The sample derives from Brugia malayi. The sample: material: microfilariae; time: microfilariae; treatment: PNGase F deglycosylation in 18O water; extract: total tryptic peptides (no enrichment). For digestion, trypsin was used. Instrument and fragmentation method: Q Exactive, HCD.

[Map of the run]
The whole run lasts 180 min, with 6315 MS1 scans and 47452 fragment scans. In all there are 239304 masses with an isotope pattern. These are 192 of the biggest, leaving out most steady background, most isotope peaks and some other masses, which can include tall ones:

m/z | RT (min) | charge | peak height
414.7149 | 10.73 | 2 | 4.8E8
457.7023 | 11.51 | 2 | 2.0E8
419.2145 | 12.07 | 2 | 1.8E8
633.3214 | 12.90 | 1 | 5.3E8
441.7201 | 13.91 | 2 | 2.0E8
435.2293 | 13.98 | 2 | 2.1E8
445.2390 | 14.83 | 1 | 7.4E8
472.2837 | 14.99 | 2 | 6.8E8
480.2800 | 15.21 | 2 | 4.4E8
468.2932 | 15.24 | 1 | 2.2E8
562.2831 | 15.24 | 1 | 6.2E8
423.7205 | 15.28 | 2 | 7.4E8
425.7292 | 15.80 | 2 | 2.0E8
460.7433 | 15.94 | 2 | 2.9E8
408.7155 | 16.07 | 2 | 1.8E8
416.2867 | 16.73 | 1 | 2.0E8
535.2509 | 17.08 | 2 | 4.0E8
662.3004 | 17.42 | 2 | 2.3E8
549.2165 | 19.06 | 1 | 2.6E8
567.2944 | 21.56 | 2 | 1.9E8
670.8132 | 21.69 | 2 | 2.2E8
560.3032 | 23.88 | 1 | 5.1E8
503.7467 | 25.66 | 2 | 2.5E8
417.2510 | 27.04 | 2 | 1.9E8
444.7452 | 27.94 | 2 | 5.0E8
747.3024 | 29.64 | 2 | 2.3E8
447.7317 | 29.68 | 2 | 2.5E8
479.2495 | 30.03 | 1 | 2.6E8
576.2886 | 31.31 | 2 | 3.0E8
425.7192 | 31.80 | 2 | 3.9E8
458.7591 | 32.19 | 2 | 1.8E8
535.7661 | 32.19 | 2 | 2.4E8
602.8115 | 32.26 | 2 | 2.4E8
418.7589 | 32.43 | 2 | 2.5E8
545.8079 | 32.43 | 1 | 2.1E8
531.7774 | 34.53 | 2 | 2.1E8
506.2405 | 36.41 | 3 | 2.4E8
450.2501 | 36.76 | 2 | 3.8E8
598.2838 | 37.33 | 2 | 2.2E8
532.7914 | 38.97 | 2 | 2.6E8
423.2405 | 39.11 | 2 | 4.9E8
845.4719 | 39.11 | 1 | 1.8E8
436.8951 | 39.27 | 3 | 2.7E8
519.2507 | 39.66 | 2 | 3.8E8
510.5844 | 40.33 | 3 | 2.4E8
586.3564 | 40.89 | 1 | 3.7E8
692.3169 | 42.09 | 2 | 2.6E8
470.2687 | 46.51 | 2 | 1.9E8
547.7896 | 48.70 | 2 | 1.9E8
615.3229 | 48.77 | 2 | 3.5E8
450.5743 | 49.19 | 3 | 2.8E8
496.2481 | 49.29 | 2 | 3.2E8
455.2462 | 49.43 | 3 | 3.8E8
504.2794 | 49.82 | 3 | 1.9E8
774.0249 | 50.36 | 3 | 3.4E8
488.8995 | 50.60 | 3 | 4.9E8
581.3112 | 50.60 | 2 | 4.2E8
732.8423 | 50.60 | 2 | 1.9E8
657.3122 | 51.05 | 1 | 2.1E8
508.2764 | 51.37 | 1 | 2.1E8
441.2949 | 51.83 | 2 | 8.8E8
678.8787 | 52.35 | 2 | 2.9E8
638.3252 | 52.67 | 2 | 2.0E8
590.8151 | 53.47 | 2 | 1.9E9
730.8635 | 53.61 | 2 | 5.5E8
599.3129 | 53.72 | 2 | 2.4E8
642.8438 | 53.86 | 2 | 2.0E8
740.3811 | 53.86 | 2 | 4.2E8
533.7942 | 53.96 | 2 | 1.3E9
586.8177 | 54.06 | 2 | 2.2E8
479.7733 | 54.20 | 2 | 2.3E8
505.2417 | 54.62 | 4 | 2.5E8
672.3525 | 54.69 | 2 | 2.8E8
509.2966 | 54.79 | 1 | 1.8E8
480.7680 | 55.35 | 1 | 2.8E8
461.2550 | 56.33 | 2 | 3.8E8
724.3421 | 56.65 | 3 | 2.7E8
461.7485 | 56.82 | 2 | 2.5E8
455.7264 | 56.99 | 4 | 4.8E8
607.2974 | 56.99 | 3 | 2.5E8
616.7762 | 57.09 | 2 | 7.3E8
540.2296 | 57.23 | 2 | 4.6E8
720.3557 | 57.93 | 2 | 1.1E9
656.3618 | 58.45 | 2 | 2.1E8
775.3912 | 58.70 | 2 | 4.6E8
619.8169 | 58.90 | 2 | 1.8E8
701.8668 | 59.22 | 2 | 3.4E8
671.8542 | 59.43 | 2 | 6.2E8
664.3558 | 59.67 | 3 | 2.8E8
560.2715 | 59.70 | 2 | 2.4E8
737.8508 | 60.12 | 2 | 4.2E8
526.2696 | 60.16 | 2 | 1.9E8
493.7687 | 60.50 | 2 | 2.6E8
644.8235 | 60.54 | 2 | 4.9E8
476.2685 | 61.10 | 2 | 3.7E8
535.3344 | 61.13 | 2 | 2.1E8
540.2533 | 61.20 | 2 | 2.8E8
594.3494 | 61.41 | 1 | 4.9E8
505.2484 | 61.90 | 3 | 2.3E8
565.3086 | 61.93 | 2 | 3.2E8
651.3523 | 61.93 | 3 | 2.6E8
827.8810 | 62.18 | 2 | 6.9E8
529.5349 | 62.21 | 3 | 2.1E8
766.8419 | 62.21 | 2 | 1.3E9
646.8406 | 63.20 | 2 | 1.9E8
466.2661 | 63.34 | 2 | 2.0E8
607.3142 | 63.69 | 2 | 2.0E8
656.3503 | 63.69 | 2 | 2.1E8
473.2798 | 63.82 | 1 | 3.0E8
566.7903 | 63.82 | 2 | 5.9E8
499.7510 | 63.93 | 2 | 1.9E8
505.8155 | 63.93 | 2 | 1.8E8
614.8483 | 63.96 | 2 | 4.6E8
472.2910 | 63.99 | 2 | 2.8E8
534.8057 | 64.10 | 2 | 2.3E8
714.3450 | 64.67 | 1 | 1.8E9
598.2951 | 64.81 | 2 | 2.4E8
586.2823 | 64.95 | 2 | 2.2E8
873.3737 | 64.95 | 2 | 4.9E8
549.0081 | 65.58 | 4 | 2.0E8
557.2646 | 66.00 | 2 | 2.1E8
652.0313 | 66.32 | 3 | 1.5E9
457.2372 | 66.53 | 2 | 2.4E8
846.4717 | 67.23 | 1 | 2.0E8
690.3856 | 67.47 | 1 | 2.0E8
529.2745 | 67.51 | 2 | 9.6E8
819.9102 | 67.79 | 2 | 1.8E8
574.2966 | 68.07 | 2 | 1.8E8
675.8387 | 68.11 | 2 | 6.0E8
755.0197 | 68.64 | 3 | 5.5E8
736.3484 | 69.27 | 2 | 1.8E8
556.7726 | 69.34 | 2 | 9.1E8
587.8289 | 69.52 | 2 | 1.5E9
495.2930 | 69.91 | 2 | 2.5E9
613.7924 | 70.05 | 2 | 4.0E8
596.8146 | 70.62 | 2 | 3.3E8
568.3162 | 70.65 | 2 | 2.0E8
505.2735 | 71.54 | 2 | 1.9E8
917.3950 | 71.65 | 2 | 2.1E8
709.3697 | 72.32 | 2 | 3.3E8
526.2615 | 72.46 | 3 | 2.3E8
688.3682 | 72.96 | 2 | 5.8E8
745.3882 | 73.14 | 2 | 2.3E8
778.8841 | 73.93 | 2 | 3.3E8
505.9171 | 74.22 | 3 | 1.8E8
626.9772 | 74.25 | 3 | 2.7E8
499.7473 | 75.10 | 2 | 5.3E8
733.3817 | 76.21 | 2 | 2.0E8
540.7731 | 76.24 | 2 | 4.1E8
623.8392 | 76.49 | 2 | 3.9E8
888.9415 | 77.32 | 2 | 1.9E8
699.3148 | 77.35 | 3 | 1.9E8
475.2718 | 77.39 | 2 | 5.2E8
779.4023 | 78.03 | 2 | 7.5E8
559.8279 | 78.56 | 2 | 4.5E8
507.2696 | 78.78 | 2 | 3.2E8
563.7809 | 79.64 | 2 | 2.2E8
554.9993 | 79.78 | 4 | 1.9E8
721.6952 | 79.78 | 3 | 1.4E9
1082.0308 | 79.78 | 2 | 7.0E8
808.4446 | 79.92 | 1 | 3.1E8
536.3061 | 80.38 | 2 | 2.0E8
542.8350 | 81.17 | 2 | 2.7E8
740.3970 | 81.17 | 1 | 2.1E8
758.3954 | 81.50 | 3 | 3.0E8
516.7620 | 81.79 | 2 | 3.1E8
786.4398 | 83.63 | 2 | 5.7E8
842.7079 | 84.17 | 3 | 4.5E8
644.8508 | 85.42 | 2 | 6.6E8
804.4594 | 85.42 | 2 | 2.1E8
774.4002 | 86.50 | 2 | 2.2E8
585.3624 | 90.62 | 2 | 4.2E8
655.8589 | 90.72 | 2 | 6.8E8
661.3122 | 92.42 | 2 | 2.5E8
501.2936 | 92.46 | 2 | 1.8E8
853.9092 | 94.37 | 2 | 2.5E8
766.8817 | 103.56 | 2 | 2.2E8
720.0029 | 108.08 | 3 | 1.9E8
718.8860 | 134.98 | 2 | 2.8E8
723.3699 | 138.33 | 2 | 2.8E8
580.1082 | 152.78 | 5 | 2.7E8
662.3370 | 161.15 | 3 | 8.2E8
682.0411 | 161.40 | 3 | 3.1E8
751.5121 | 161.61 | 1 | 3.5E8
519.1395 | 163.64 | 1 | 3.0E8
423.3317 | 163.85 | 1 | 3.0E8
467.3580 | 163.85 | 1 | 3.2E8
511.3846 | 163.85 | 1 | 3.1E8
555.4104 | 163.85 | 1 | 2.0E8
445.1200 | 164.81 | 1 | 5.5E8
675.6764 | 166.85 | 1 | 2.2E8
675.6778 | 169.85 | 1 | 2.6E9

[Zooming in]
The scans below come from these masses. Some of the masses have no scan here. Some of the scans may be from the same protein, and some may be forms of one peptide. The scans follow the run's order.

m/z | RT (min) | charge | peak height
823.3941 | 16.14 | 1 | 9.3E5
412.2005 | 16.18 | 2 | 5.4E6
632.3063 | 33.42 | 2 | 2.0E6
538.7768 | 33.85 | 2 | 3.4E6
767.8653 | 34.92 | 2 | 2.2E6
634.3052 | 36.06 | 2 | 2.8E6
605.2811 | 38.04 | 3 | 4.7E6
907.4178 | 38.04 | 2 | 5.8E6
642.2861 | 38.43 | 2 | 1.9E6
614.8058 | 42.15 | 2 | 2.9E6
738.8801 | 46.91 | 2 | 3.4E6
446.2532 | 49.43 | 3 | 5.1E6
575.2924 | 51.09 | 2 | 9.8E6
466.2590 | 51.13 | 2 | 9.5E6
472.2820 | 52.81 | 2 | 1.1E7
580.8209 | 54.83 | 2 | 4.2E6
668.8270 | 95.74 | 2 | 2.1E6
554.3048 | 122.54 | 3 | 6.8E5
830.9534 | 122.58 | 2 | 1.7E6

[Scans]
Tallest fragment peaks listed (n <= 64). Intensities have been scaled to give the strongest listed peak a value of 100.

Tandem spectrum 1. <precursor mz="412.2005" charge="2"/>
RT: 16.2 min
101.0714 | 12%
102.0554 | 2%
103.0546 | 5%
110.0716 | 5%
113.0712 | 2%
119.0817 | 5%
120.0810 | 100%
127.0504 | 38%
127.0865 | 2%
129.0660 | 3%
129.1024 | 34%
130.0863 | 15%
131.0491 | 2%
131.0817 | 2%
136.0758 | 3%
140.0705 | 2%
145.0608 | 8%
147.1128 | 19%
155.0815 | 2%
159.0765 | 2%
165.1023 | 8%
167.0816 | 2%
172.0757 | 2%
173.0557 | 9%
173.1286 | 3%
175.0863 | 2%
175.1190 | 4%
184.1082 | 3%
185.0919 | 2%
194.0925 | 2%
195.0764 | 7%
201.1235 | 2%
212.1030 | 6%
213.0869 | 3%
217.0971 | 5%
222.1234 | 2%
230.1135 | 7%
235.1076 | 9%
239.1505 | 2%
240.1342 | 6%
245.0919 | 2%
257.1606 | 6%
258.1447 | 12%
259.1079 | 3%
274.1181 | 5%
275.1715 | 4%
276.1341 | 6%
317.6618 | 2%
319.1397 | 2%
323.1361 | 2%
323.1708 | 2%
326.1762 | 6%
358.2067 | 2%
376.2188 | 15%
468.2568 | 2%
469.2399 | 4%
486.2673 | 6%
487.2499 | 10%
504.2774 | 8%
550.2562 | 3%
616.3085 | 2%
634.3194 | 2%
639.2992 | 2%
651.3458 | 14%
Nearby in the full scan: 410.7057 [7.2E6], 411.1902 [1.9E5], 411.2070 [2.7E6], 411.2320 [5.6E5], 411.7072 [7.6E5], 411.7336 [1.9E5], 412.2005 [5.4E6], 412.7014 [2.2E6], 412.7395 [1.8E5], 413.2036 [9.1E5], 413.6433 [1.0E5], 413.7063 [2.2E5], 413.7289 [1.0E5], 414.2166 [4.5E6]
Interpretation: GDFQTQK
Confidence: 99%
Source protein: Importin subunit alpha (bma-ima-3, A0A0K0JBS4)
Assignments: 147.1128 = y1 +K, 275.1715 = y2 +Q, 376.2188 = y3 +T, 504.2774 = y4 +Q, 651.3458 = y5 +F, 326.1762 = y5++, 173.0557 = b2 +GD, 129.1024 = y1-H2O, 130.0863 = y1-NH3, 257.1606 = y2-H2O, 258.1447 = y2-NH3, 358.2067 = y3-H2O, 486.2673 = y4-H2O, 487.2499 = y4-NH3, 634.3194 = y5-NH3, 317.6618 = y5-NH3++, 145.0608 = a2, 212.1030 = internal QT-H2O, 230.1135 = internal QT, 276.1341 = internal FQ, 101.0714 = Imm-Q, 120.0810 = Imm-F

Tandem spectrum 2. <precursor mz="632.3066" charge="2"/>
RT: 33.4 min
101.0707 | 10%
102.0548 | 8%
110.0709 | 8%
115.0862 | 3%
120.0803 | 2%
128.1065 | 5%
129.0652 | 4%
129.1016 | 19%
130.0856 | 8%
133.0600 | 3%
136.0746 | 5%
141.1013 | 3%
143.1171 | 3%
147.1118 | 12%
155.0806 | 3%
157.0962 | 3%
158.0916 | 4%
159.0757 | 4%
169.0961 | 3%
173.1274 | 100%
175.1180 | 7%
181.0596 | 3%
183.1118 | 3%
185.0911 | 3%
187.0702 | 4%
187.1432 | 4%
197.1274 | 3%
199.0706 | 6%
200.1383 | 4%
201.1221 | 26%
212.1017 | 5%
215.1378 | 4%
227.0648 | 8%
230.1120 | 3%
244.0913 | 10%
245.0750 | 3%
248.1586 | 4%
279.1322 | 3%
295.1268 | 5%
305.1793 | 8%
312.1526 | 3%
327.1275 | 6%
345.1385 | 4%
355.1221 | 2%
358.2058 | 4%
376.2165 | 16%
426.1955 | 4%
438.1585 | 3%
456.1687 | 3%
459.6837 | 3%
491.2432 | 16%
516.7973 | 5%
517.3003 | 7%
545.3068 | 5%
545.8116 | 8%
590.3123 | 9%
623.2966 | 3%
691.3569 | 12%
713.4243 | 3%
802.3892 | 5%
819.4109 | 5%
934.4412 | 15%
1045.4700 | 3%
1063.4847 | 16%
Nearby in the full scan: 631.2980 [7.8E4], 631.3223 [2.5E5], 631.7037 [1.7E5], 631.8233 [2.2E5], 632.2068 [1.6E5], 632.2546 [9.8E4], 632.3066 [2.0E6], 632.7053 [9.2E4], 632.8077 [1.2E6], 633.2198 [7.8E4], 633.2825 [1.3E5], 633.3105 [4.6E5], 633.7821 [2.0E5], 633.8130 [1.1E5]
Interpretation: SLEDQTVDAGTK
Confidence: 99%
Source protein: Immunoglobulin I-set domain containing protein (Bm2092, A0A4E9FFJ6)
Assignments: 147.1118 = y1 +K, 248.1586 = y2 +T, 305.1793 = y3 +G, 376.2165 = y4 +A, 491.2432 = y5 +D, 590.3123 = y6 +V, 691.3569 = y7 +T, 819.4109 = y8 +Q, 934.4412 = y9 +D, 1063.4847 = y10 +E, 201.1221 = b2 +SL, 129.1016 = y1-H2O, 130.0856 = y1-NH3, 358.2058 = y4-H2O, 802.3892 = y8-NH3, 1045.4700 = y10-H2O, 183.1118 = b2-H2O, 312.1526 = b3-H2O, 173.1274 = a2, 623.2966 = parent-H2O++, 129.0652 = internal AG, 159.0757 = internal GT, 187.0702 = internal DA, 212.1017 = internal QT-H2O, 227.0648 = internal ED-H2O, 230.1120 = internal QT, 244.0913 = internal DQ, 245.0750 = internal ED, 327.1275 = internal DQT-H2O, 345.1385 = internal DQT, 101.0707 = Imm-Q, 102.0548 = Imm-E

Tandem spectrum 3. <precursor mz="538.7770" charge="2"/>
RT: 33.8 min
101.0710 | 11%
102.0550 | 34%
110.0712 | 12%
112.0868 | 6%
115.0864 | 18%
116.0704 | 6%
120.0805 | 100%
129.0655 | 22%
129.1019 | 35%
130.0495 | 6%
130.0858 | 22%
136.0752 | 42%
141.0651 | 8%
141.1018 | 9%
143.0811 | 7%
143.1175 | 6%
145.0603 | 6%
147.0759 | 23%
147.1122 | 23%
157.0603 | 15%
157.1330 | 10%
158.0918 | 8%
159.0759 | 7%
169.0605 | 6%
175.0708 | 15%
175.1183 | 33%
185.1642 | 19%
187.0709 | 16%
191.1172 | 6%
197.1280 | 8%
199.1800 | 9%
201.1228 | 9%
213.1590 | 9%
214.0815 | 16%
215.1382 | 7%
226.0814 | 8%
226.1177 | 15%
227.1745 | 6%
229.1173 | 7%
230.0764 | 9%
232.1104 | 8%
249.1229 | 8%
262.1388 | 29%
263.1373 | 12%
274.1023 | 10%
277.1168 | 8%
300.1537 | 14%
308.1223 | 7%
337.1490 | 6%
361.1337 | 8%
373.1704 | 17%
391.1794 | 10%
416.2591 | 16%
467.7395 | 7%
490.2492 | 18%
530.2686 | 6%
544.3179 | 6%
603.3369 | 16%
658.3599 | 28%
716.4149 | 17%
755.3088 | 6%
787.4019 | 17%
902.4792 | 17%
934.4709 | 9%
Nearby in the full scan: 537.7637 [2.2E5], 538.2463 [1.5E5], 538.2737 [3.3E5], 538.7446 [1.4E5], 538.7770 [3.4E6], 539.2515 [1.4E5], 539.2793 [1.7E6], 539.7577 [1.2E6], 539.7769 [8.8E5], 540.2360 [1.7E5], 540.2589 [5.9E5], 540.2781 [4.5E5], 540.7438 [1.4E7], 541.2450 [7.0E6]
Interpretation: SSGEIIVEDK
Confidence: 99%
Source protein: Immunoglobulin I-set domain containing protein (Bm2092, A0A4E9FFJ6)
Assignments: 147.1122 = y1 +K, 262.1388 = y2 +D, 391.1794 = y3 +E, 490.2492 = y4 +V, 603.3369 = y5 +I, 716.4149 = y6 +I, 902.4792 = y8 +GE, 175.0708 = b2 +SS, 361.1337 = b4 +GE, 129.1019 = y1-H2O, 130.0858 = y1-NH3, 373.1704 = y3-H2O, 157.0603 = b2-H2O, 214.0815 = b3-H2O, 147.0759 = a2, 274.1023 = internal SGE, 300.1537 = internal GEI, 102.0550 = Imm-E

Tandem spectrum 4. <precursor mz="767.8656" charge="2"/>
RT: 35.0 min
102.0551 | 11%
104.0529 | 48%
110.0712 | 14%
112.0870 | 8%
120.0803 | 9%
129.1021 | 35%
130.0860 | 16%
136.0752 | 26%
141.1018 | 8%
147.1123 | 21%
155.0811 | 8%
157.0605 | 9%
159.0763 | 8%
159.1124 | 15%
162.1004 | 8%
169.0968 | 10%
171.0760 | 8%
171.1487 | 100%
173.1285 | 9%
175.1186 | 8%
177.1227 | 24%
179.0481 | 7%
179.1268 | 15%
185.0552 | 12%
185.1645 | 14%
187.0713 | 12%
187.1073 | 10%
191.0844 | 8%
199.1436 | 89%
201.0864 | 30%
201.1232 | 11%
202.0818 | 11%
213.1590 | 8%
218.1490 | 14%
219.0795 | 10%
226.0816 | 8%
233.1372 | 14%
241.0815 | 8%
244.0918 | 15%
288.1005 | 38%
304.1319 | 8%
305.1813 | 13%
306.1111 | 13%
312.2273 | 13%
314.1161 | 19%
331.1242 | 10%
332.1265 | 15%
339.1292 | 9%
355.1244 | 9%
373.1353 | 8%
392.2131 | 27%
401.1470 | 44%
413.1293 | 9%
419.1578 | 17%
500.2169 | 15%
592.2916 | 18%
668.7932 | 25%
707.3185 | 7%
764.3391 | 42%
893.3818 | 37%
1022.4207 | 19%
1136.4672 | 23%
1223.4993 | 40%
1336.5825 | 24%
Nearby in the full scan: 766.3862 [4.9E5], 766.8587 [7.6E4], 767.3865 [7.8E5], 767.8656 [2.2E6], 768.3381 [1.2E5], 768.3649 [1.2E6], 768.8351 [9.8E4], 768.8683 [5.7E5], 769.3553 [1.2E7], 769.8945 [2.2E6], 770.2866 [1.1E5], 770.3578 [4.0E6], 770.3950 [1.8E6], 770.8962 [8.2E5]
Interpretation: VVLSNEEGDAESSAK
Confidence: 99%
Source protein: Immunoglobulin I-set domain containing protein (Bm2092, A0A4E9FFJ6)
Assignments: 147.1123 = y1 +K, 218.1490 = y2 +A, 305.1813 = y3 +S, 392.2131 = y4 +S, 592.2916 = y6 +AE, 707.3185 = y7 +D, 764.3391 = y8 +G, 893.3818 = y9 +E, 1022.4207 = y10 +E, 1136.4672 = y11 +N, 1223.4993 = y12 +S, 1336.5825 = y13 +L, 668.7932 = y13++, 199.1436 = b2 +VV, 312.2273 = b3 +L, 129.1021 = y1-H2O, 130.0860 = y1-NH3, 201.1232 = y2-NH3, 171.1487 = a2, 159.0763 = internal SA, 185.1645 = internal VL-CO, 187.0713 = internal EG, 201.0864 = internal AE, 202.0818 = internal SN, 213.1590 = internal VL, 226.0816 = internal NE-H2O, 244.0918 = internal NE, 331.1242 = internal SNE, 355.1244 = internal NEE-H2O, 373.1353 = internal NEE, 102.0551 = Imm-E

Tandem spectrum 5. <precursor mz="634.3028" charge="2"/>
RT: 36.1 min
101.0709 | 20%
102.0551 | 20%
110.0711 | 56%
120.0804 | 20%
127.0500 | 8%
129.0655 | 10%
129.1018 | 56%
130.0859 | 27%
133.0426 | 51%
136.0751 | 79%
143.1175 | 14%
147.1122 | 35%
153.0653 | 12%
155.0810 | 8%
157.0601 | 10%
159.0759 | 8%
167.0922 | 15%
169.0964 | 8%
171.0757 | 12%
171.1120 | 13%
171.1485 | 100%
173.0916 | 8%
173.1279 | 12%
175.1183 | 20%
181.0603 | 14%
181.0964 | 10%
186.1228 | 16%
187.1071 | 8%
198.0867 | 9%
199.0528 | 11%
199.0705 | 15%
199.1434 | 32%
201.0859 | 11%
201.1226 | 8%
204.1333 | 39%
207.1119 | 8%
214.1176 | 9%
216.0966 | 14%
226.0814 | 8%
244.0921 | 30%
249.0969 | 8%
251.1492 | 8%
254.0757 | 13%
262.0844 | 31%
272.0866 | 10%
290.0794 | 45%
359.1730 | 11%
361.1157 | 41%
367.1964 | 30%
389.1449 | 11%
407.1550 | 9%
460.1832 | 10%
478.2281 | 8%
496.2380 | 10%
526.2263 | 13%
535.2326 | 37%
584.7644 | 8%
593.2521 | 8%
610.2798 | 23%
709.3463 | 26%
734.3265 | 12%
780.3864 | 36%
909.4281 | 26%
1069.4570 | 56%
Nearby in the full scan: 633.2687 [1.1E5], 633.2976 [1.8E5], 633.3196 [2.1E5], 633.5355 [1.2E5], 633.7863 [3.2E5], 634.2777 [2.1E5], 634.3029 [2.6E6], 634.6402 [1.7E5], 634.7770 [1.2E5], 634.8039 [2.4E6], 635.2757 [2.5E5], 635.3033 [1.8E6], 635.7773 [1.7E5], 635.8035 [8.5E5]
Interpretation: VVC(cam)EAVNEYGK
Confidence: 99%
Source protein: Immunoglobulin I-set domain containing protein (Bm2092, A0A4E9FFJ6)
Assignments: 147.1122 = y1 +K, 204.1333 = y2 +G, 367.1964 = y3 +Y, 496.2380 = y4 +E, 610.2798 = y5 +N, 709.3463 = y6 +V, 780.3864 = y7 +A, 909.4281 = y8 +E, 1069.4570 = y9 +C(cam), 535.2326 = y9++, 584.7644 = y10++ +V, 199.1434 = b2 +VV, 359.1730 = b3 +C(cam), 129.1018 = y1-H2O, 130.0859 = y1-NH3, 186.1228 = y2-H2O, 187.1071 = y2-NH3, 478.2281 = y4-H2O, 593.2521 = y5-NH3, 526.2263 = y9-H2O++, 171.1485 = a2, 143.1175 = internal AV-CO, 171.1120 = internal AV, 173.0916 = internal EA-CO, 201.0859 = internal EA, 214.1176 = internal VN, 216.0966 = internal NE-CO, 226.0814 = internal NE-H2O, 244.0921 = internal NE, 262.0844 = internal C(cam)E-CO, 290.0794 = internal C(cam)E, 361.1157 = internal C(cam)EA, 389.1449 = internal VC(cam)E, 407.1550 = internal NEY, 460.1832 = internal VC(cam)EA, 102.0551 = Imm-E, 133.0426 = Imm-C(cam), 136.0751 = Imm-Y

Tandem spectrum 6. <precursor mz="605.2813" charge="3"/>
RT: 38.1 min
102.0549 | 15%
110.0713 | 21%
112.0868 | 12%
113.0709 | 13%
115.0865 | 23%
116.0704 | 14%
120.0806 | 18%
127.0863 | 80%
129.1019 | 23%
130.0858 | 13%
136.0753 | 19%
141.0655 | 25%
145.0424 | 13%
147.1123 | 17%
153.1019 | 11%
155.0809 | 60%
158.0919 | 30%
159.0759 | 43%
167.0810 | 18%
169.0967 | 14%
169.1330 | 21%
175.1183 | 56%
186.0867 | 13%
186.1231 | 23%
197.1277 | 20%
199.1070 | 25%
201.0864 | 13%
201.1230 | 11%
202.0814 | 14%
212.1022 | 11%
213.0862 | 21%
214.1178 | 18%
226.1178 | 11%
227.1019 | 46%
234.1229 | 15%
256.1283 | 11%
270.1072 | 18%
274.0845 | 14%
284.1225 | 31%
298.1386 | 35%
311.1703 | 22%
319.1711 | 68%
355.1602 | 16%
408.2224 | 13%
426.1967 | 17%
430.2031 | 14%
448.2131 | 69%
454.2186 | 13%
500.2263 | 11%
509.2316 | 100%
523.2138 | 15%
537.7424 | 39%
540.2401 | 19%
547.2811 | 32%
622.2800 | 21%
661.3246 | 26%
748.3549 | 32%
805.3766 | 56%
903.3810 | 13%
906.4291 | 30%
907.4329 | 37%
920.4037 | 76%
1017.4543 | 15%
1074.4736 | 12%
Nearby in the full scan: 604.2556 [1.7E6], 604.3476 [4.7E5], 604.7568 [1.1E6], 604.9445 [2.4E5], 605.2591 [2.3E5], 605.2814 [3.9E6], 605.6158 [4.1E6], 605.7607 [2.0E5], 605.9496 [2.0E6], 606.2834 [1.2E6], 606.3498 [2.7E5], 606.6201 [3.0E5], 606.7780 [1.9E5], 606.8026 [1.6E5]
Interpretation: GPEAANVTGPN(deam)GSNVEGSR
Confidence: 99%
Source protein: BMA-CEY-1 (Bma-cey-1, A0A1I9GE21)
Assignments: 175.1183 = y1 +R, 319.1711 = y3 +GS, 448.2131 = y4 +E, 547.2811 = y5 +V, 661.3246 = y6 +N, 748.3549 = y7 +S, 805.3766 = y8 +G, 920.4037 = y9 +N(deam), 1017.4543 = y10 +P, 509.2316 = y10++, 1074.4736 = y11 +G, 537.7424 = y11++, 155.0809 = b2 +GP, 284.1225 = b3 +E, 355.1602 = b4 +A, 426.1967 = b5 +A, 540.2401 = b6 +N, 158.0919 = y1-NH3, 430.2031 = y4-H2O, 903.3810 = y9-NH3, 500.2263 = y10-H2O++, 523.2138 = b6-NH3, 622.2800 = b7-NH3, 127.0863 = a2, 256.1283 = a3, 141.0655 = internal TG-H2O, 159.0759 = internal TG, 186.0867 = internal AN, 186.1231 = internal NV-CO, 199.1070 = internal PE-CO, 201.0864 = internal EA, 201.1230 = internal VT, 202.0814 = internal SN, 213.0862 = internal PN(deam), 214.1178 = internal NV, 227.1019 = internal PE, 270.1072 = internal GPN(deam), 298.1386 = internal PEA, 102.0549 = Imm-E, 112.0868 = Imm-R-NH3

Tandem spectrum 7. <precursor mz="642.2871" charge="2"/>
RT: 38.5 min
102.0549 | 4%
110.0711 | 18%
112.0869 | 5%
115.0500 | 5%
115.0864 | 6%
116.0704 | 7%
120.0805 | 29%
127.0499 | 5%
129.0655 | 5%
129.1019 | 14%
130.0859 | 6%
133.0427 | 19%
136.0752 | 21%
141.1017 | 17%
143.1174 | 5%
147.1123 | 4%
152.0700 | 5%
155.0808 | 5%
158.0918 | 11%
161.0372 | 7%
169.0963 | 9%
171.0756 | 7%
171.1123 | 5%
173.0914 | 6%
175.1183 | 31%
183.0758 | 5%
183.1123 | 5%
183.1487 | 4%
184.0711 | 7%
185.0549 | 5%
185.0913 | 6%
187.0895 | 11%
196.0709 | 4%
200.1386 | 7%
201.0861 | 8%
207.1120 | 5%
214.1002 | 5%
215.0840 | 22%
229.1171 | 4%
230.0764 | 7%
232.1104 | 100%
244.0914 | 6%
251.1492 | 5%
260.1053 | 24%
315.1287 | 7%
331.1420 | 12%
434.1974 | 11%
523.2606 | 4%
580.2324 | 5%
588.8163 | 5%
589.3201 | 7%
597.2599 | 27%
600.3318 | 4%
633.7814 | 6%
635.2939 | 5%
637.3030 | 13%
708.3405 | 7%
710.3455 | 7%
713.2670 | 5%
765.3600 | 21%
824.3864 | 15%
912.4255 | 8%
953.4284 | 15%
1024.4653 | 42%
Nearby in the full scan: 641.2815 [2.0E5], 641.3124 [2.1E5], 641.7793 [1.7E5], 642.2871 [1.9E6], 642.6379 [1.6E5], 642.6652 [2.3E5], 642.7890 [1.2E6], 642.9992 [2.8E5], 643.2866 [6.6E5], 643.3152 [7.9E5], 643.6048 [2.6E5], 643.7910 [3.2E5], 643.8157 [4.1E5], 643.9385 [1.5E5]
Interpretation: C(cam)VAENIYGSDR
Confidence: 99%
Source protein: Immunoglobulin I-set domain containing protein (Bm2092, A0A4E9FFJ6)
Assignments: 175.1183 = y1 +R, 434.1974 = y4 +GSD, 597.2599 = y5 +Y, 710.3455 = y6 +I, 824.3864 = y7 +N, 953.4284 = y8 +E, 1024.4653 = y9 +A, 260.1053 = b2 +C(cam)V, 331.1420 = b3 +A, 158.0918 = y1-NH3, 580.2324 = y5-NH3, 133.0427 = a1, 232.1104 = a2, 143.1174 = internal VA-CO, 171.1123 = internal VA, 173.0914 = internal AE-CO, 183.0758 = internal AE-H2O, 201.0861 = internal AE, 244.0914 = internal EN, 315.1287 = internal AEN, 102.0549 = Imm-E, 112.0869 = Imm-R-NH3, 136.0752 = Imm-Y

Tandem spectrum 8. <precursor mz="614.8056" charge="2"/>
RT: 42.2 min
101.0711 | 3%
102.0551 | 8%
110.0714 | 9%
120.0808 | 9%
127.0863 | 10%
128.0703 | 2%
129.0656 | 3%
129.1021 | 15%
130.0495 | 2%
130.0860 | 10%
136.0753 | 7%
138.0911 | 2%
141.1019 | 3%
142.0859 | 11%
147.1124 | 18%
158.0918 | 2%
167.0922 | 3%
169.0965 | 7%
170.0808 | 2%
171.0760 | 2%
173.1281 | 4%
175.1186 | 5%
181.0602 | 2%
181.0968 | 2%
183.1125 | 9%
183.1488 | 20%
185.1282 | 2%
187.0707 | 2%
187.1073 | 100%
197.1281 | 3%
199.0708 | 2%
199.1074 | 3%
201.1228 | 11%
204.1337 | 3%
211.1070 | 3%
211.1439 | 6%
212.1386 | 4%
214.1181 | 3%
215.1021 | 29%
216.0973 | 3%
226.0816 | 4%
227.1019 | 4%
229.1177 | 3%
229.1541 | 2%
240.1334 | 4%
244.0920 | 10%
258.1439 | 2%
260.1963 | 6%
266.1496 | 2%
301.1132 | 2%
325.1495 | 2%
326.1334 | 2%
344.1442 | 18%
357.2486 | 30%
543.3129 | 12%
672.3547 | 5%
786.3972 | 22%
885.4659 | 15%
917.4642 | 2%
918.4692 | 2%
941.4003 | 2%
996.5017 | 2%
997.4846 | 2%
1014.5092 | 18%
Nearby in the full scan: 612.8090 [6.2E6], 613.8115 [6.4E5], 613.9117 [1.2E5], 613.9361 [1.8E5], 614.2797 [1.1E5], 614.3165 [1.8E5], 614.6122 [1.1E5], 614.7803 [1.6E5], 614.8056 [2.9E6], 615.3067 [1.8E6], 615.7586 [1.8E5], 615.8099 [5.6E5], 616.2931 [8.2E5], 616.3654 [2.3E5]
Interpretation: DVEVNEGEPIK
Confidence: 99%
Source protein: Immunoglobulin I-set domain containing protein (Bm2092, A0A4E9FFJ6)
Assignments: 147.1124 = y1 +K, 260.1963 = y2 +I, 357.2486 = y3 +P, 543.3129 = y5 +GE, 672.3547 = y6 +E, 786.3972 = y7 +N, 885.4659 = y8 +V, 1014.5092 = y9 +E, 215.1021 = b2 +DV, 344.1442 = b3 +E, 129.1021 = y1-H2O, 130.0860 = y1-NH3, 996.5017 = y9-H2O, 997.4846 = y9-NH3, 326.1334 = b3-H2O, 187.1073 = a2, 183.1488 = internal PI-CO, 187.0707 = internal EG, 199.1074 = internal EP-CO, 201.1228 = internal VE-CO, 211.1070 = internal VE-H2O, 211.1439 = internal PI, 214.1181 = internal VN, 216.0973 = internal NE-CO, 226.0816 = internal NE-H2O, 227.1019 = internal EP, 229.1177 = internal VE, 244.0920 = internal NE, 301.1132 = internal NEG, 102.0551 = Imm-E

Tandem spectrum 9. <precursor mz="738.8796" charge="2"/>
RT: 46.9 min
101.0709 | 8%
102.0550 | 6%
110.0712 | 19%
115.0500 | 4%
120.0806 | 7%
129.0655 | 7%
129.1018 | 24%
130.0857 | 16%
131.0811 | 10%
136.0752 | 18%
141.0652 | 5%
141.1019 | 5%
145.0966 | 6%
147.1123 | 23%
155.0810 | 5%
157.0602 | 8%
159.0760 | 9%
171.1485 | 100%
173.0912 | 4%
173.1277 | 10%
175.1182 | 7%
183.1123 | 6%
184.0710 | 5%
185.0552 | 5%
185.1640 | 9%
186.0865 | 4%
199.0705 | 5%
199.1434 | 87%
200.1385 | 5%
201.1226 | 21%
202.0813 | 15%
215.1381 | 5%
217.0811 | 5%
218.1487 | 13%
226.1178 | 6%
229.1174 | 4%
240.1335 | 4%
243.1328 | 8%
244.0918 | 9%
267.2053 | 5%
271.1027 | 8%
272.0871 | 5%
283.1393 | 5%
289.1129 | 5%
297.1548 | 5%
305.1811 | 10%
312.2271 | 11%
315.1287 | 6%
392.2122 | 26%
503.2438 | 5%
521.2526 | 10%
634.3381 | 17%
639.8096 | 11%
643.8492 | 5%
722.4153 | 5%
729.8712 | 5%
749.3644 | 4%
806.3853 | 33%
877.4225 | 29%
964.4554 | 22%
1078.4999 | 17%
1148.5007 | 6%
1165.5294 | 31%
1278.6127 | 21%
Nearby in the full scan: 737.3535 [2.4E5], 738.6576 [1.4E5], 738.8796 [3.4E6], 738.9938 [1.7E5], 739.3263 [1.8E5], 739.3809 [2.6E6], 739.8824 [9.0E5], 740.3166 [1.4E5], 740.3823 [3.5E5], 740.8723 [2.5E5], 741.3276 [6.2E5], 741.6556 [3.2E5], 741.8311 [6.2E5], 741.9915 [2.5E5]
Interpretation: VVLSNSAGDLESSAK
Confidence: 99%
Source protein: Immunoglobulin I-set domain containing protein (Bm2092, A0A4E9FFJ6)
Assignments: 147.1123 = y1 +K, 218.1487 = y2 +A, 305.1811 = y3 +S, 392.2122 = y4 +S, 521.2526 = y5 +E, 634.3381 = y6 +L, 749.3644 = y7 +D, 806.3853 = y8 +G, 877.4225 = y9 +A, 964.4554 = y10 +S, 1078.4999 = y11 +N, 1165.5294 = y12 +S, 1278.6127 = y13 +L, 639.8096 = y13++, 199.1434 = b2 +VV, 312.2271 = b3 +L, 129.1018 = y1-H2O, 130.0857 = y1-NH3, 200.1385 = y2-H2O, 201.1226 = y2-NH3, 503.2438 = y5-H2O, 1148.5007 = y12-NH3, 171.1485 = a2, 729.8712 = parent-H2O++, 101.0709 = internal AG-CO, 129.0655 = internal AG, 131.0811 = internal SA-CO, 141.0652 = internal SA-H2O, 159.0760 = internal SA, 184.0710 = internal SN-H2O, 199.0705 = internal ES-H2O, 202.0813 = internal SN, 215.1381 = internal LE-CO, 217.0811 = internal ES, 229.1174 = internal DL, 243.1328 = internal LE, 244.0918 = internal AGD, 271.1027 = internal SNS-H2O, 289.1129 = internal SNS, 102.0550 = Imm-E

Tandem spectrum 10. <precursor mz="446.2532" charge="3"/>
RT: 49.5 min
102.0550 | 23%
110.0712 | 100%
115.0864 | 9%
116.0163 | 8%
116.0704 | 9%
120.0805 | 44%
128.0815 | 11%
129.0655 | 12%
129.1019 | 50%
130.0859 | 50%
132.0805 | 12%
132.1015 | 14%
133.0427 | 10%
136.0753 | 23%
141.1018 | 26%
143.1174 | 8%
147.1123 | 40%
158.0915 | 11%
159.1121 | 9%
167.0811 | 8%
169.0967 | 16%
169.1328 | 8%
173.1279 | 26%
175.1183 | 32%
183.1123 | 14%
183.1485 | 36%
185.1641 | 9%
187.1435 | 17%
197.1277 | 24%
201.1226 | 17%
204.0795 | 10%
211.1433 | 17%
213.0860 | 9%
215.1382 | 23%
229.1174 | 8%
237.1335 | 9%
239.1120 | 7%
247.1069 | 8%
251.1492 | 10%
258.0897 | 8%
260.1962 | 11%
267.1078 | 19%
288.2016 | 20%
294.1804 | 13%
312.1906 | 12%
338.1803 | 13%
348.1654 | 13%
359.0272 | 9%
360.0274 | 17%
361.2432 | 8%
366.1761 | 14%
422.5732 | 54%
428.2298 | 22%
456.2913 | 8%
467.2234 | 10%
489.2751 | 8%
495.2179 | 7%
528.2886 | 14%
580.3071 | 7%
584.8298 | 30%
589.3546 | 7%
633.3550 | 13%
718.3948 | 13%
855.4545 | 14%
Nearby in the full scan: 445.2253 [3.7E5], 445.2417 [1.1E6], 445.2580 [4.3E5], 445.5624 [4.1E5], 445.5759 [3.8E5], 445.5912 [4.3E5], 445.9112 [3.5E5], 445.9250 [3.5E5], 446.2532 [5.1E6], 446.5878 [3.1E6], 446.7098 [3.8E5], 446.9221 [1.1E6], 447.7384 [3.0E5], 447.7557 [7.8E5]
Interpretation: APLTVHEVETLK
Confidence: 99%
Source protein: Immunoglobulin I-set domain containing protein (Bm2092, A0A4E9FFJ6)
Assignments: 147.1123 = y1 +K, 260.1962 = y2 +L, 361.2432 = y3 +T, 589.3546 = y5 +VE, 718.3948 = y6 +E, 855.4545 = y7 +H, 428.2298 = y7++, 528.2886 = y9++ +TV, 584.8298 = y10++ +L, 633.3550 = y11++ +P, 422.5732 = y11+++, 169.0967 = b2 +AP, 129.1019 = y1-H2O, 130.0859 = y1-NH3, 237.1335 = y4-NH3++, 141.1018 = a2, 294.1804 = internal PLT-H2O, 312.1906 = internal PLT, 338.1803 = internal TVH, 348.1654 = internal VHE-H2O, 366.1761 = internal VHE, 467.2234 = internal TVHE, 495.2179 = internal HEVE, 102.0550 = Imm-E, 110.0712 = Imm-H

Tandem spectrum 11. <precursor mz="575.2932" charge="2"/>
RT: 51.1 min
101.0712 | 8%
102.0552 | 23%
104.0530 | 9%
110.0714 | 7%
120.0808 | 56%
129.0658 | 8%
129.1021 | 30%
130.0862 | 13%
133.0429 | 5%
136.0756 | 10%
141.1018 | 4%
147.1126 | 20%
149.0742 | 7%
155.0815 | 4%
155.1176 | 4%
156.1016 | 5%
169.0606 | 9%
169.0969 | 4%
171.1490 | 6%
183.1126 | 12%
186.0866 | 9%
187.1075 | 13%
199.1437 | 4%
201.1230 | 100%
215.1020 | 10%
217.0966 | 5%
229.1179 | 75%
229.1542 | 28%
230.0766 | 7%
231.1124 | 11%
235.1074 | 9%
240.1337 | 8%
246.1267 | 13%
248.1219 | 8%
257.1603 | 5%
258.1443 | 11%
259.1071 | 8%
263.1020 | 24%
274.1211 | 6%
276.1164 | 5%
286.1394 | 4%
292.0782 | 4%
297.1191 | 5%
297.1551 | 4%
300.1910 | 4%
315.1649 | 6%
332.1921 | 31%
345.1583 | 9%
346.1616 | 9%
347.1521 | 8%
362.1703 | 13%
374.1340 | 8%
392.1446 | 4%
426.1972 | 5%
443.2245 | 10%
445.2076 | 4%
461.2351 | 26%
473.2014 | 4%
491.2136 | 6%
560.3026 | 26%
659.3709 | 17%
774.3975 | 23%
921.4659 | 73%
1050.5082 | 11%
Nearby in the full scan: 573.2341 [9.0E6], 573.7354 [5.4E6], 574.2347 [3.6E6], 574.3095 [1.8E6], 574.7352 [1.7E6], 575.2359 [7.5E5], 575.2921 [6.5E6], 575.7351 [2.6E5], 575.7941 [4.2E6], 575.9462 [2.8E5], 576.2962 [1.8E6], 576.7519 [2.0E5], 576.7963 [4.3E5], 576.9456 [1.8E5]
Interpretation: VEFDVVEGQK
Confidence: 99%
Source protein: BMA-CEY-1 (Bma-cey-1, A0A1I9GE21)
Assignments: 147.1126 = y1 +K, 332.1921 = y3 +GQ, 461.2351 = y4 +E, 560.3026 = y5 +V, 659.3709 = y6 +V, 774.3975 = y7 +D, 921.4659 = y8 +F, 1050.5082 = y9 +E, 229.1179 = b2 +VE, 491.2136 = b4 +FD, 129.1021 = y1-H2O, 130.0862 = y1-NH3, 257.1603 = y2-H2O, 258.1443 = y2-NH3, 315.1649 = y3-NH3, 443.2245 = y4-H2O, 473.2014 = b4-H2O, 201.1230 = a2, 171.1490 = internal VV-CO, 186.0866 = internal GQ, 187.1075 = internal DV-CO, 199.1437 = internal VV, 215.1020 = internal DV, 235.1074 = internal FD-CO, 263.1020 = internal FD, 286.1394 = internal VEG, 362.1703 = internal FDV, 374.1340 = internal EFD-H2O, 392.1446 = internal EFD, 101.0712 = Imm-Q, 102.0552 = Imm-E, 120.0808 = Imm-F

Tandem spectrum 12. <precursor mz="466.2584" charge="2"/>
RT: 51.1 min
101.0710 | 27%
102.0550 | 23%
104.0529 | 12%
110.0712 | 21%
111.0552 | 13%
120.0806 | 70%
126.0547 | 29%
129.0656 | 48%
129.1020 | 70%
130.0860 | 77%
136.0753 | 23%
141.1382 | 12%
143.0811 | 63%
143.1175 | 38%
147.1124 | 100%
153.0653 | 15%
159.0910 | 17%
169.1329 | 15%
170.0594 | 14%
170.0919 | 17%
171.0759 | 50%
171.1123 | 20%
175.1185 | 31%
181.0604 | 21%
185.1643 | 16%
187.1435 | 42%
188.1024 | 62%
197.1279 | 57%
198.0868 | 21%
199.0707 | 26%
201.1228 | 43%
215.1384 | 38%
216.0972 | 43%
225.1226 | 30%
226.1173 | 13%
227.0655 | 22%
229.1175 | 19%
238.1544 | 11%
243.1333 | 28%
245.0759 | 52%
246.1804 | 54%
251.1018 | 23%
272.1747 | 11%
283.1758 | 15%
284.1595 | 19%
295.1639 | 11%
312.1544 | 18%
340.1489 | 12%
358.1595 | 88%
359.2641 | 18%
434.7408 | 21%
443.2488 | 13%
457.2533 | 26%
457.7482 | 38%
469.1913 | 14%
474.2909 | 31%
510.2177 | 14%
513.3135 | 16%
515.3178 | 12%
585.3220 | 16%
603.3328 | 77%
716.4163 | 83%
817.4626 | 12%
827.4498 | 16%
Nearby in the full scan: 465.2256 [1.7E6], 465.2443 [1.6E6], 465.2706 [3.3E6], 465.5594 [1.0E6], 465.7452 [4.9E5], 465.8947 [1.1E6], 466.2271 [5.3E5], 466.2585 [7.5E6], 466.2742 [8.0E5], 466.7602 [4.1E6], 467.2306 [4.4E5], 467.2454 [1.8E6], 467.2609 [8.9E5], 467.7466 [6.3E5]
Interpretation: NTLEDIVK
Confidence: 99%
Source protein: Importin subunit alpha (bma-ima-3, A0A0K0JBS4)
Assignments: 147.1124 = y1 +K, 246.1804 = y2 +V, 359.2641 = y3 +I, 474.2909 = y4 +D, 603.3328 = y5 +E, 716.4163 = y6 +L, 817.4626 = y7 +T, 216.0972 = b2 +NT, 129.1020 = y1-H2O, 130.0860 = y1-NH3, 585.3220 = y5-H2O, 198.0868 = b2-H2O, 199.0707 = b2-NH3, 312.1544 = b3-NH3, 188.1024 = a2, 457.2533 = parent-H2O++, 457.7482 = parent-NH3++, 340.1489 = internal LED-H2O, 358.1595 = internal LED, 102.0550 = Imm-E

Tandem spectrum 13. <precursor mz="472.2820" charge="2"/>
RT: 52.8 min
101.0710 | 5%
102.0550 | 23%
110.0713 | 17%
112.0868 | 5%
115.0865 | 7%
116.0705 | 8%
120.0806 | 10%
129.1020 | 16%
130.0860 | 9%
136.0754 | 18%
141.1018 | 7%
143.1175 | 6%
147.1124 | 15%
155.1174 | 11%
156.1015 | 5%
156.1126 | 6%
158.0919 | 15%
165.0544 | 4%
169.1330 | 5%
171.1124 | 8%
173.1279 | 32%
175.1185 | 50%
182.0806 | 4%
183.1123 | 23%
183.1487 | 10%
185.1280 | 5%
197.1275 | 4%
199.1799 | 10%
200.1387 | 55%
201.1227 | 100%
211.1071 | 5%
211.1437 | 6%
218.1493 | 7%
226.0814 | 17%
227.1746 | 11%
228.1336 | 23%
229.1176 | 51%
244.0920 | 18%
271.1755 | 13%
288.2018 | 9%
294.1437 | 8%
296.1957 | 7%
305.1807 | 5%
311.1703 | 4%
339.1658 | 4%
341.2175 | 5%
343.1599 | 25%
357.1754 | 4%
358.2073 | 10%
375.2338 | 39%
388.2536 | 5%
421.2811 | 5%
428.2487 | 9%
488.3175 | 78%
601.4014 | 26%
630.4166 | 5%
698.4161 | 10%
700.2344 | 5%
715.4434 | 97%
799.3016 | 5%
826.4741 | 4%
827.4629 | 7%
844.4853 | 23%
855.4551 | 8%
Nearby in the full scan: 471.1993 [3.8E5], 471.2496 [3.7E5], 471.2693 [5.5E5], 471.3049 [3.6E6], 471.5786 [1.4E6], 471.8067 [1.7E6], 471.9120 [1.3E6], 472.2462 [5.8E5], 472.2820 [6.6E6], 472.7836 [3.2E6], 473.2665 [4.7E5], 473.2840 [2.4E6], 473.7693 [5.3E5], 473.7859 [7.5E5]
Interpretation: VENIISIR
Confidence: 99%
Source protein: Importin subunit alpha (bma-ima-3, A0A0K0JBS4)
Assignments: 175.1185 = y1 +R, 288.2018 = y2 +I, 375.2338 = y3 +S, 488.3175 = y4 +I, 601.4014 = y5 +I, 715.4434 = y6 +N, 844.4853 = y7 +E, 229.1176 = b2 +VE, 343.1599 = b3 +N, 158.0919 = y1-NH3, 271.1755 = y2-NH3, 358.2073 = y3-NH3, 698.4161 = y6-NH3, 826.4741 = y7-H2O, 827.4629 = y7-NH3, 211.1071 = b2-H2O, 201.1227 = a2, 199.1799 = internal II-CO, 200.1387 = internal NI-CO, 226.0814 = internal EN-H2O, 227.1746 = internal II, 228.1336 = internal NI, 244.0920 = internal EN, 339.1658 = internal ENI-H2O, 341.2175 = internal NII, 357.1754 = internal ENI, 428.2487 = internal NIIS, 102.0550 = Imm-E, 112.0868 = Imm-R-NH3

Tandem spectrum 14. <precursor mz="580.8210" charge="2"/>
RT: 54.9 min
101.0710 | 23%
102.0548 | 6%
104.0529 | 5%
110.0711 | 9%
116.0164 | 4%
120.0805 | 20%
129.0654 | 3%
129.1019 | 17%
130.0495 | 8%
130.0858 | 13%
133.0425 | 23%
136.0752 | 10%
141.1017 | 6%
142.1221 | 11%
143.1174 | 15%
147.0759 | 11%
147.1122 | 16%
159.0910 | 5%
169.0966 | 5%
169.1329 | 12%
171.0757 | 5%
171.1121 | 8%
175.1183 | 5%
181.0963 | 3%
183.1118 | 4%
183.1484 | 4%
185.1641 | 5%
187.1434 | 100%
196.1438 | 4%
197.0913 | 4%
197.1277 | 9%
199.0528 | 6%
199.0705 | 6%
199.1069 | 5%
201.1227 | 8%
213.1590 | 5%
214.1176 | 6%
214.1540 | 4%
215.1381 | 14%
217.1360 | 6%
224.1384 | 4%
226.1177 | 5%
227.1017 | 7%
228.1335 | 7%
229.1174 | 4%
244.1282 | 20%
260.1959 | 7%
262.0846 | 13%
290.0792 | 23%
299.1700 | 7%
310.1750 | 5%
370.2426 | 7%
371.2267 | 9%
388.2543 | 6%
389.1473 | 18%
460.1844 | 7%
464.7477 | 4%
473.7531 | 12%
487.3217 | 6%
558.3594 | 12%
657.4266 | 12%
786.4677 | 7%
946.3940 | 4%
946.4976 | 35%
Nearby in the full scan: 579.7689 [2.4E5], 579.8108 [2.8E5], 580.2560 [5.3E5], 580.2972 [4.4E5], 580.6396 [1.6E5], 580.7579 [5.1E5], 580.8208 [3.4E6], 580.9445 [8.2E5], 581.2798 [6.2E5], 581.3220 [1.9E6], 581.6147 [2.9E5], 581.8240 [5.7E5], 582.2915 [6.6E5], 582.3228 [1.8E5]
Interpretation: TIC(cam)EVAVQLK
Confidence: 99%
Source protein: Immunoglobulin I-set domain containing protein (Bm2092, A0A4E9FFJ6)
Assignments: 147.1122 = y1 +K, 260.1959 = y2 +L, 388.2543 = y3 +Q, 487.3217 = y4 +V, 558.3594 = y5 +A, 657.4266 = y6 +V, 786.4677 = y7 +E, 946.4976 = y8 +C(cam), 473.7531 = y8++, 215.1381 = b2 +TI, 129.1019 = y1-H2O, 130.0858 = y1-NH3, 370.2426 = y3-H2O, 371.2267 = y3-NH3, 464.7477 = y8-H2O++, 197.1277 = b2-H2O, 187.1434 = a2, 299.1700 = internal AVQ, 389.1473 = internal C(cam)EV, 460.1844 = internal C(cam)EVA, 101.0710 = Imm-Q, 102.0548 = Imm-E, 133.0425 = Imm-C(cam)

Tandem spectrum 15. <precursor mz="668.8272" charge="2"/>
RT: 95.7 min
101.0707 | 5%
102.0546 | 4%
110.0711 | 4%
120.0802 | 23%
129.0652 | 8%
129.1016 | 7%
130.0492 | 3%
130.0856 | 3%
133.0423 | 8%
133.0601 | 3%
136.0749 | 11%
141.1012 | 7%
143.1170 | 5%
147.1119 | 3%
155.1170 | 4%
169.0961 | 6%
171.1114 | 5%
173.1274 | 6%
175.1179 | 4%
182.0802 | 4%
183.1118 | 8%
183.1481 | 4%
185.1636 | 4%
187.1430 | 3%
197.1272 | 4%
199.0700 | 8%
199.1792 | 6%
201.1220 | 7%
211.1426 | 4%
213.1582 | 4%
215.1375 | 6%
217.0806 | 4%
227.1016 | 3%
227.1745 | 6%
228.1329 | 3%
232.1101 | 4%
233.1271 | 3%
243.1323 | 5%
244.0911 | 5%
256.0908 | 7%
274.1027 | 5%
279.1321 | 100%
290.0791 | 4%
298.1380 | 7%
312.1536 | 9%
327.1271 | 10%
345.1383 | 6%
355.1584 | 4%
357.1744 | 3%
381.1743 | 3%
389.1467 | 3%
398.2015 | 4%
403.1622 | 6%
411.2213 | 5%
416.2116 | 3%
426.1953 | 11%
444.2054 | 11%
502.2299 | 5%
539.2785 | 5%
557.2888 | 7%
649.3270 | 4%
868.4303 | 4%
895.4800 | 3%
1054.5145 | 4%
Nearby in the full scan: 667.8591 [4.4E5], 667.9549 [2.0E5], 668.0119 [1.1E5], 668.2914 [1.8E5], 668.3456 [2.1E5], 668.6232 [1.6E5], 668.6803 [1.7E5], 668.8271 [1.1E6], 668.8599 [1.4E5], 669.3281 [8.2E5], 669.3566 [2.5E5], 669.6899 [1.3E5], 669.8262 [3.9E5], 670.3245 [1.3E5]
Interpretation: AGDTVILEC(cam)VPY
Confidence: 99%
Source protein: Immunoglobulin I-set domain containing protein (Bm2092, A0A4E9FFJ6)
Assignments: 182.0802 = y1 +Y, 279.1321 = y2 +P, 129.0652 = b2 +AG, 244.0911 = b3 +D, 345.1383 = b4 +T, 444.2054 = b5 +V, 557.2888 = b6 +I, 327.1271 = b4-H2O, 426.1953 = b5-H2O, 539.2785 = b6-H2O, 101.0707 = a2, 416.2116 = a5, 173.1274 = internal TV-CO, 183.1118 = internal TV-H2O, 185.1636 = internal VI-CO, 197.1272 = internal VP, 199.0700 = internal DT-H2O, 199.1792 = internal IL-CO, 201.1220 = internal TV, 213.1582 = internal VI, 215.1375 = internal LE-CO, 217.0806 = internal DT, 227.1745 = internal IL, 243.1323 = internal LE, 256.0908 = internal GDT-H2O, 274.1027 = internal GDT, 290.0791 = internal EC(cam), 389.1467 = internal EC(cam)V, 403.1622 = internal LEC(cam), 502.2299 = internal LEC(cam)V, 102.0546 = Imm-E, 133.0423 = Imm-C(cam), 136.0749 = Imm-Y

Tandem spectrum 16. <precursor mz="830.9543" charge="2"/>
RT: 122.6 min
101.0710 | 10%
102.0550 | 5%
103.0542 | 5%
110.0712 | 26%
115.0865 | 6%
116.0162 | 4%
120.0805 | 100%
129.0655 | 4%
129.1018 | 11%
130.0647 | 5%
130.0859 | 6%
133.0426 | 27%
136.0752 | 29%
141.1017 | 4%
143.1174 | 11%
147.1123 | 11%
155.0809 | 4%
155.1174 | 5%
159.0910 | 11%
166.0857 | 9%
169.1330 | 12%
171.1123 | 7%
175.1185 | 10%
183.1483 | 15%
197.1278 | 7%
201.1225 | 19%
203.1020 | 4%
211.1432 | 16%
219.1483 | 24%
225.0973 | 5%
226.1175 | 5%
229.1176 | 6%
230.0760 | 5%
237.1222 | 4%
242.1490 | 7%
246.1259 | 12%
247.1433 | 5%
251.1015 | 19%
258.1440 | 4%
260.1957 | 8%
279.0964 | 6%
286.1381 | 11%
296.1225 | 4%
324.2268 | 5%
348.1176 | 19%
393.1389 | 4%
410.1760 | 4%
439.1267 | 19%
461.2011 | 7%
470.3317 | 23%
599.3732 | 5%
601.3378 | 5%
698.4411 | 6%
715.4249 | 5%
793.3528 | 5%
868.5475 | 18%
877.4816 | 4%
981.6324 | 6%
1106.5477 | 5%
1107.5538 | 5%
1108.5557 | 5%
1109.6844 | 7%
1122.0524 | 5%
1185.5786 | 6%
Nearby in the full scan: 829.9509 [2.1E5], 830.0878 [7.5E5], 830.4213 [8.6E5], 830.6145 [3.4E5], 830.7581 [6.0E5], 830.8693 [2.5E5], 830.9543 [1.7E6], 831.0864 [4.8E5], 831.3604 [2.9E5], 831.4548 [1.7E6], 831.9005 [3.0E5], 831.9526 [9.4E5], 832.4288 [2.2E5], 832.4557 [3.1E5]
Interpretation: DYC(cam)IQLGIVEPLLK
Confidence: 99%
Source protein: Importin subunit alpha (bma-ima-3, A0A0K0JBS4)
Assignments: 147.1123 = y1 +K, 260.1957 = y2 +L, 470.3317 = y4 +PL, 599.3732 = y5 +E, 698.4411 = y6 +V, 868.5475 = y8 +GI, 981.6324 = y9 +L, 1109.6844 = y10 +Q, 279.0964 = b2 +DY, 439.1267 = b3 +C(cam), 793.3528 = b6 +IQL, 129.1018 = y1-H2O, 130.0859 = y1-NH3, 251.1015 = a2, 324.2268 = internal PLL, 101.0710 = Imm-Q, 102.0550 = Imm-E, 133.0426 = Imm-C(cam), 136.0752 = Imm-Y

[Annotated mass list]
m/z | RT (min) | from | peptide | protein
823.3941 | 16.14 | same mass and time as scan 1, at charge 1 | GDFQTQK | bma-ima-3
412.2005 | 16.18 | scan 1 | GDFQTQK | bma-ima-3
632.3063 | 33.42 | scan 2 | SLEDQTVDAGTK | Immunoglobulin I-set domain containing protein (A0A4E9FFJ6)
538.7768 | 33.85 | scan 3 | SSGEIIVEDK | Immunoglobulin I-set domain containing protein (A0A4E9FFJ6)
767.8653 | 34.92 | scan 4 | VVLSNEEGDAESSAK | Immunoglobulin I-set domain containing protein (A0A4E9FFJ6)
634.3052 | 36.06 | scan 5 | VVC(cam)EAVNEYGK | Immunoglobulin I-set domain containing protein (A0A4E9FFJ6)
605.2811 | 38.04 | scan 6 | GPEAANVTGPN(deam)GSNVEGSR | Bma-cey-1
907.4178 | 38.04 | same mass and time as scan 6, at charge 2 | GPEAANVTGPN(deam)GSNVEGSR | Bma-cey-1
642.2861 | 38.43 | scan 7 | C(cam)VAENIYGSDR | Immunoglobulin I-set domain containing protein (A0A4E9FFJ6)
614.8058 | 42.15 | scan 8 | DVEVNEGEPIK | Immunoglobulin I-set domain containing protein (A0A4E9FFJ6)
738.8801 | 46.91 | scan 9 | VVLSNSAGDLESSAK | Immunoglobulin I-set domain containing protein (A0A4E9FFJ6)
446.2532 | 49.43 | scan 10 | APLTVHEVETLK | Immunoglobulin I-set domain containing protein (A0A4E9FFJ6)
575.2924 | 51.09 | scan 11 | VEFDVVEGQK | Bma-cey-1
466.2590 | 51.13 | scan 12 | NTLEDIVK | bma-ima-3
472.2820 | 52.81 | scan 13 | VENIISIR | bma-ima-3
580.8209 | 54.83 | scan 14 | TIC(cam)EVAVQLK | Immunoglobulin I-set domain containing protein (A0A4E9FFJ6)
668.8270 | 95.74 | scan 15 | AGDTVILEC(cam)VPY | Immunoglobulin I-set domain containing protein (A0A4E9FFJ6)
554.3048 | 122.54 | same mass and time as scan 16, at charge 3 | DYC(cam)IQLGIVEPLLK | bma-ima-3
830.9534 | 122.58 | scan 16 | DYC(cam)IQLGIVEPLLK | bma-ima-3

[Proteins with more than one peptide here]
- Scans 1, 12, 13 and 16: 4 peptides of Importin subunit alpha (bma-ima-3, A0A0K0JBS4). These scans cover residues 24-31, 71-78, 192-205 and 379-385 of its 514 residues.
- Scans 2, 3, 4, 5, 7, 8, 9, 10, 14 and 15: 10 peptides of Immunoglobulin I-set domain containing protein (Bm2092, A0A4E9FFJ6). These scans cover residues 2082-2092, 3751-3762, 4019-4033, 4046-4057, 4316-4325, 4398-4412, 4618-4628, 5527-5547 and 5578-5589 of its 7570 residues.
- Scans 6 and 11: 2 peptides of BMA-CEY-1 (Bma-cey-1, A0A1I9GE21). These scans cover residues 108-136 of its 290 residues.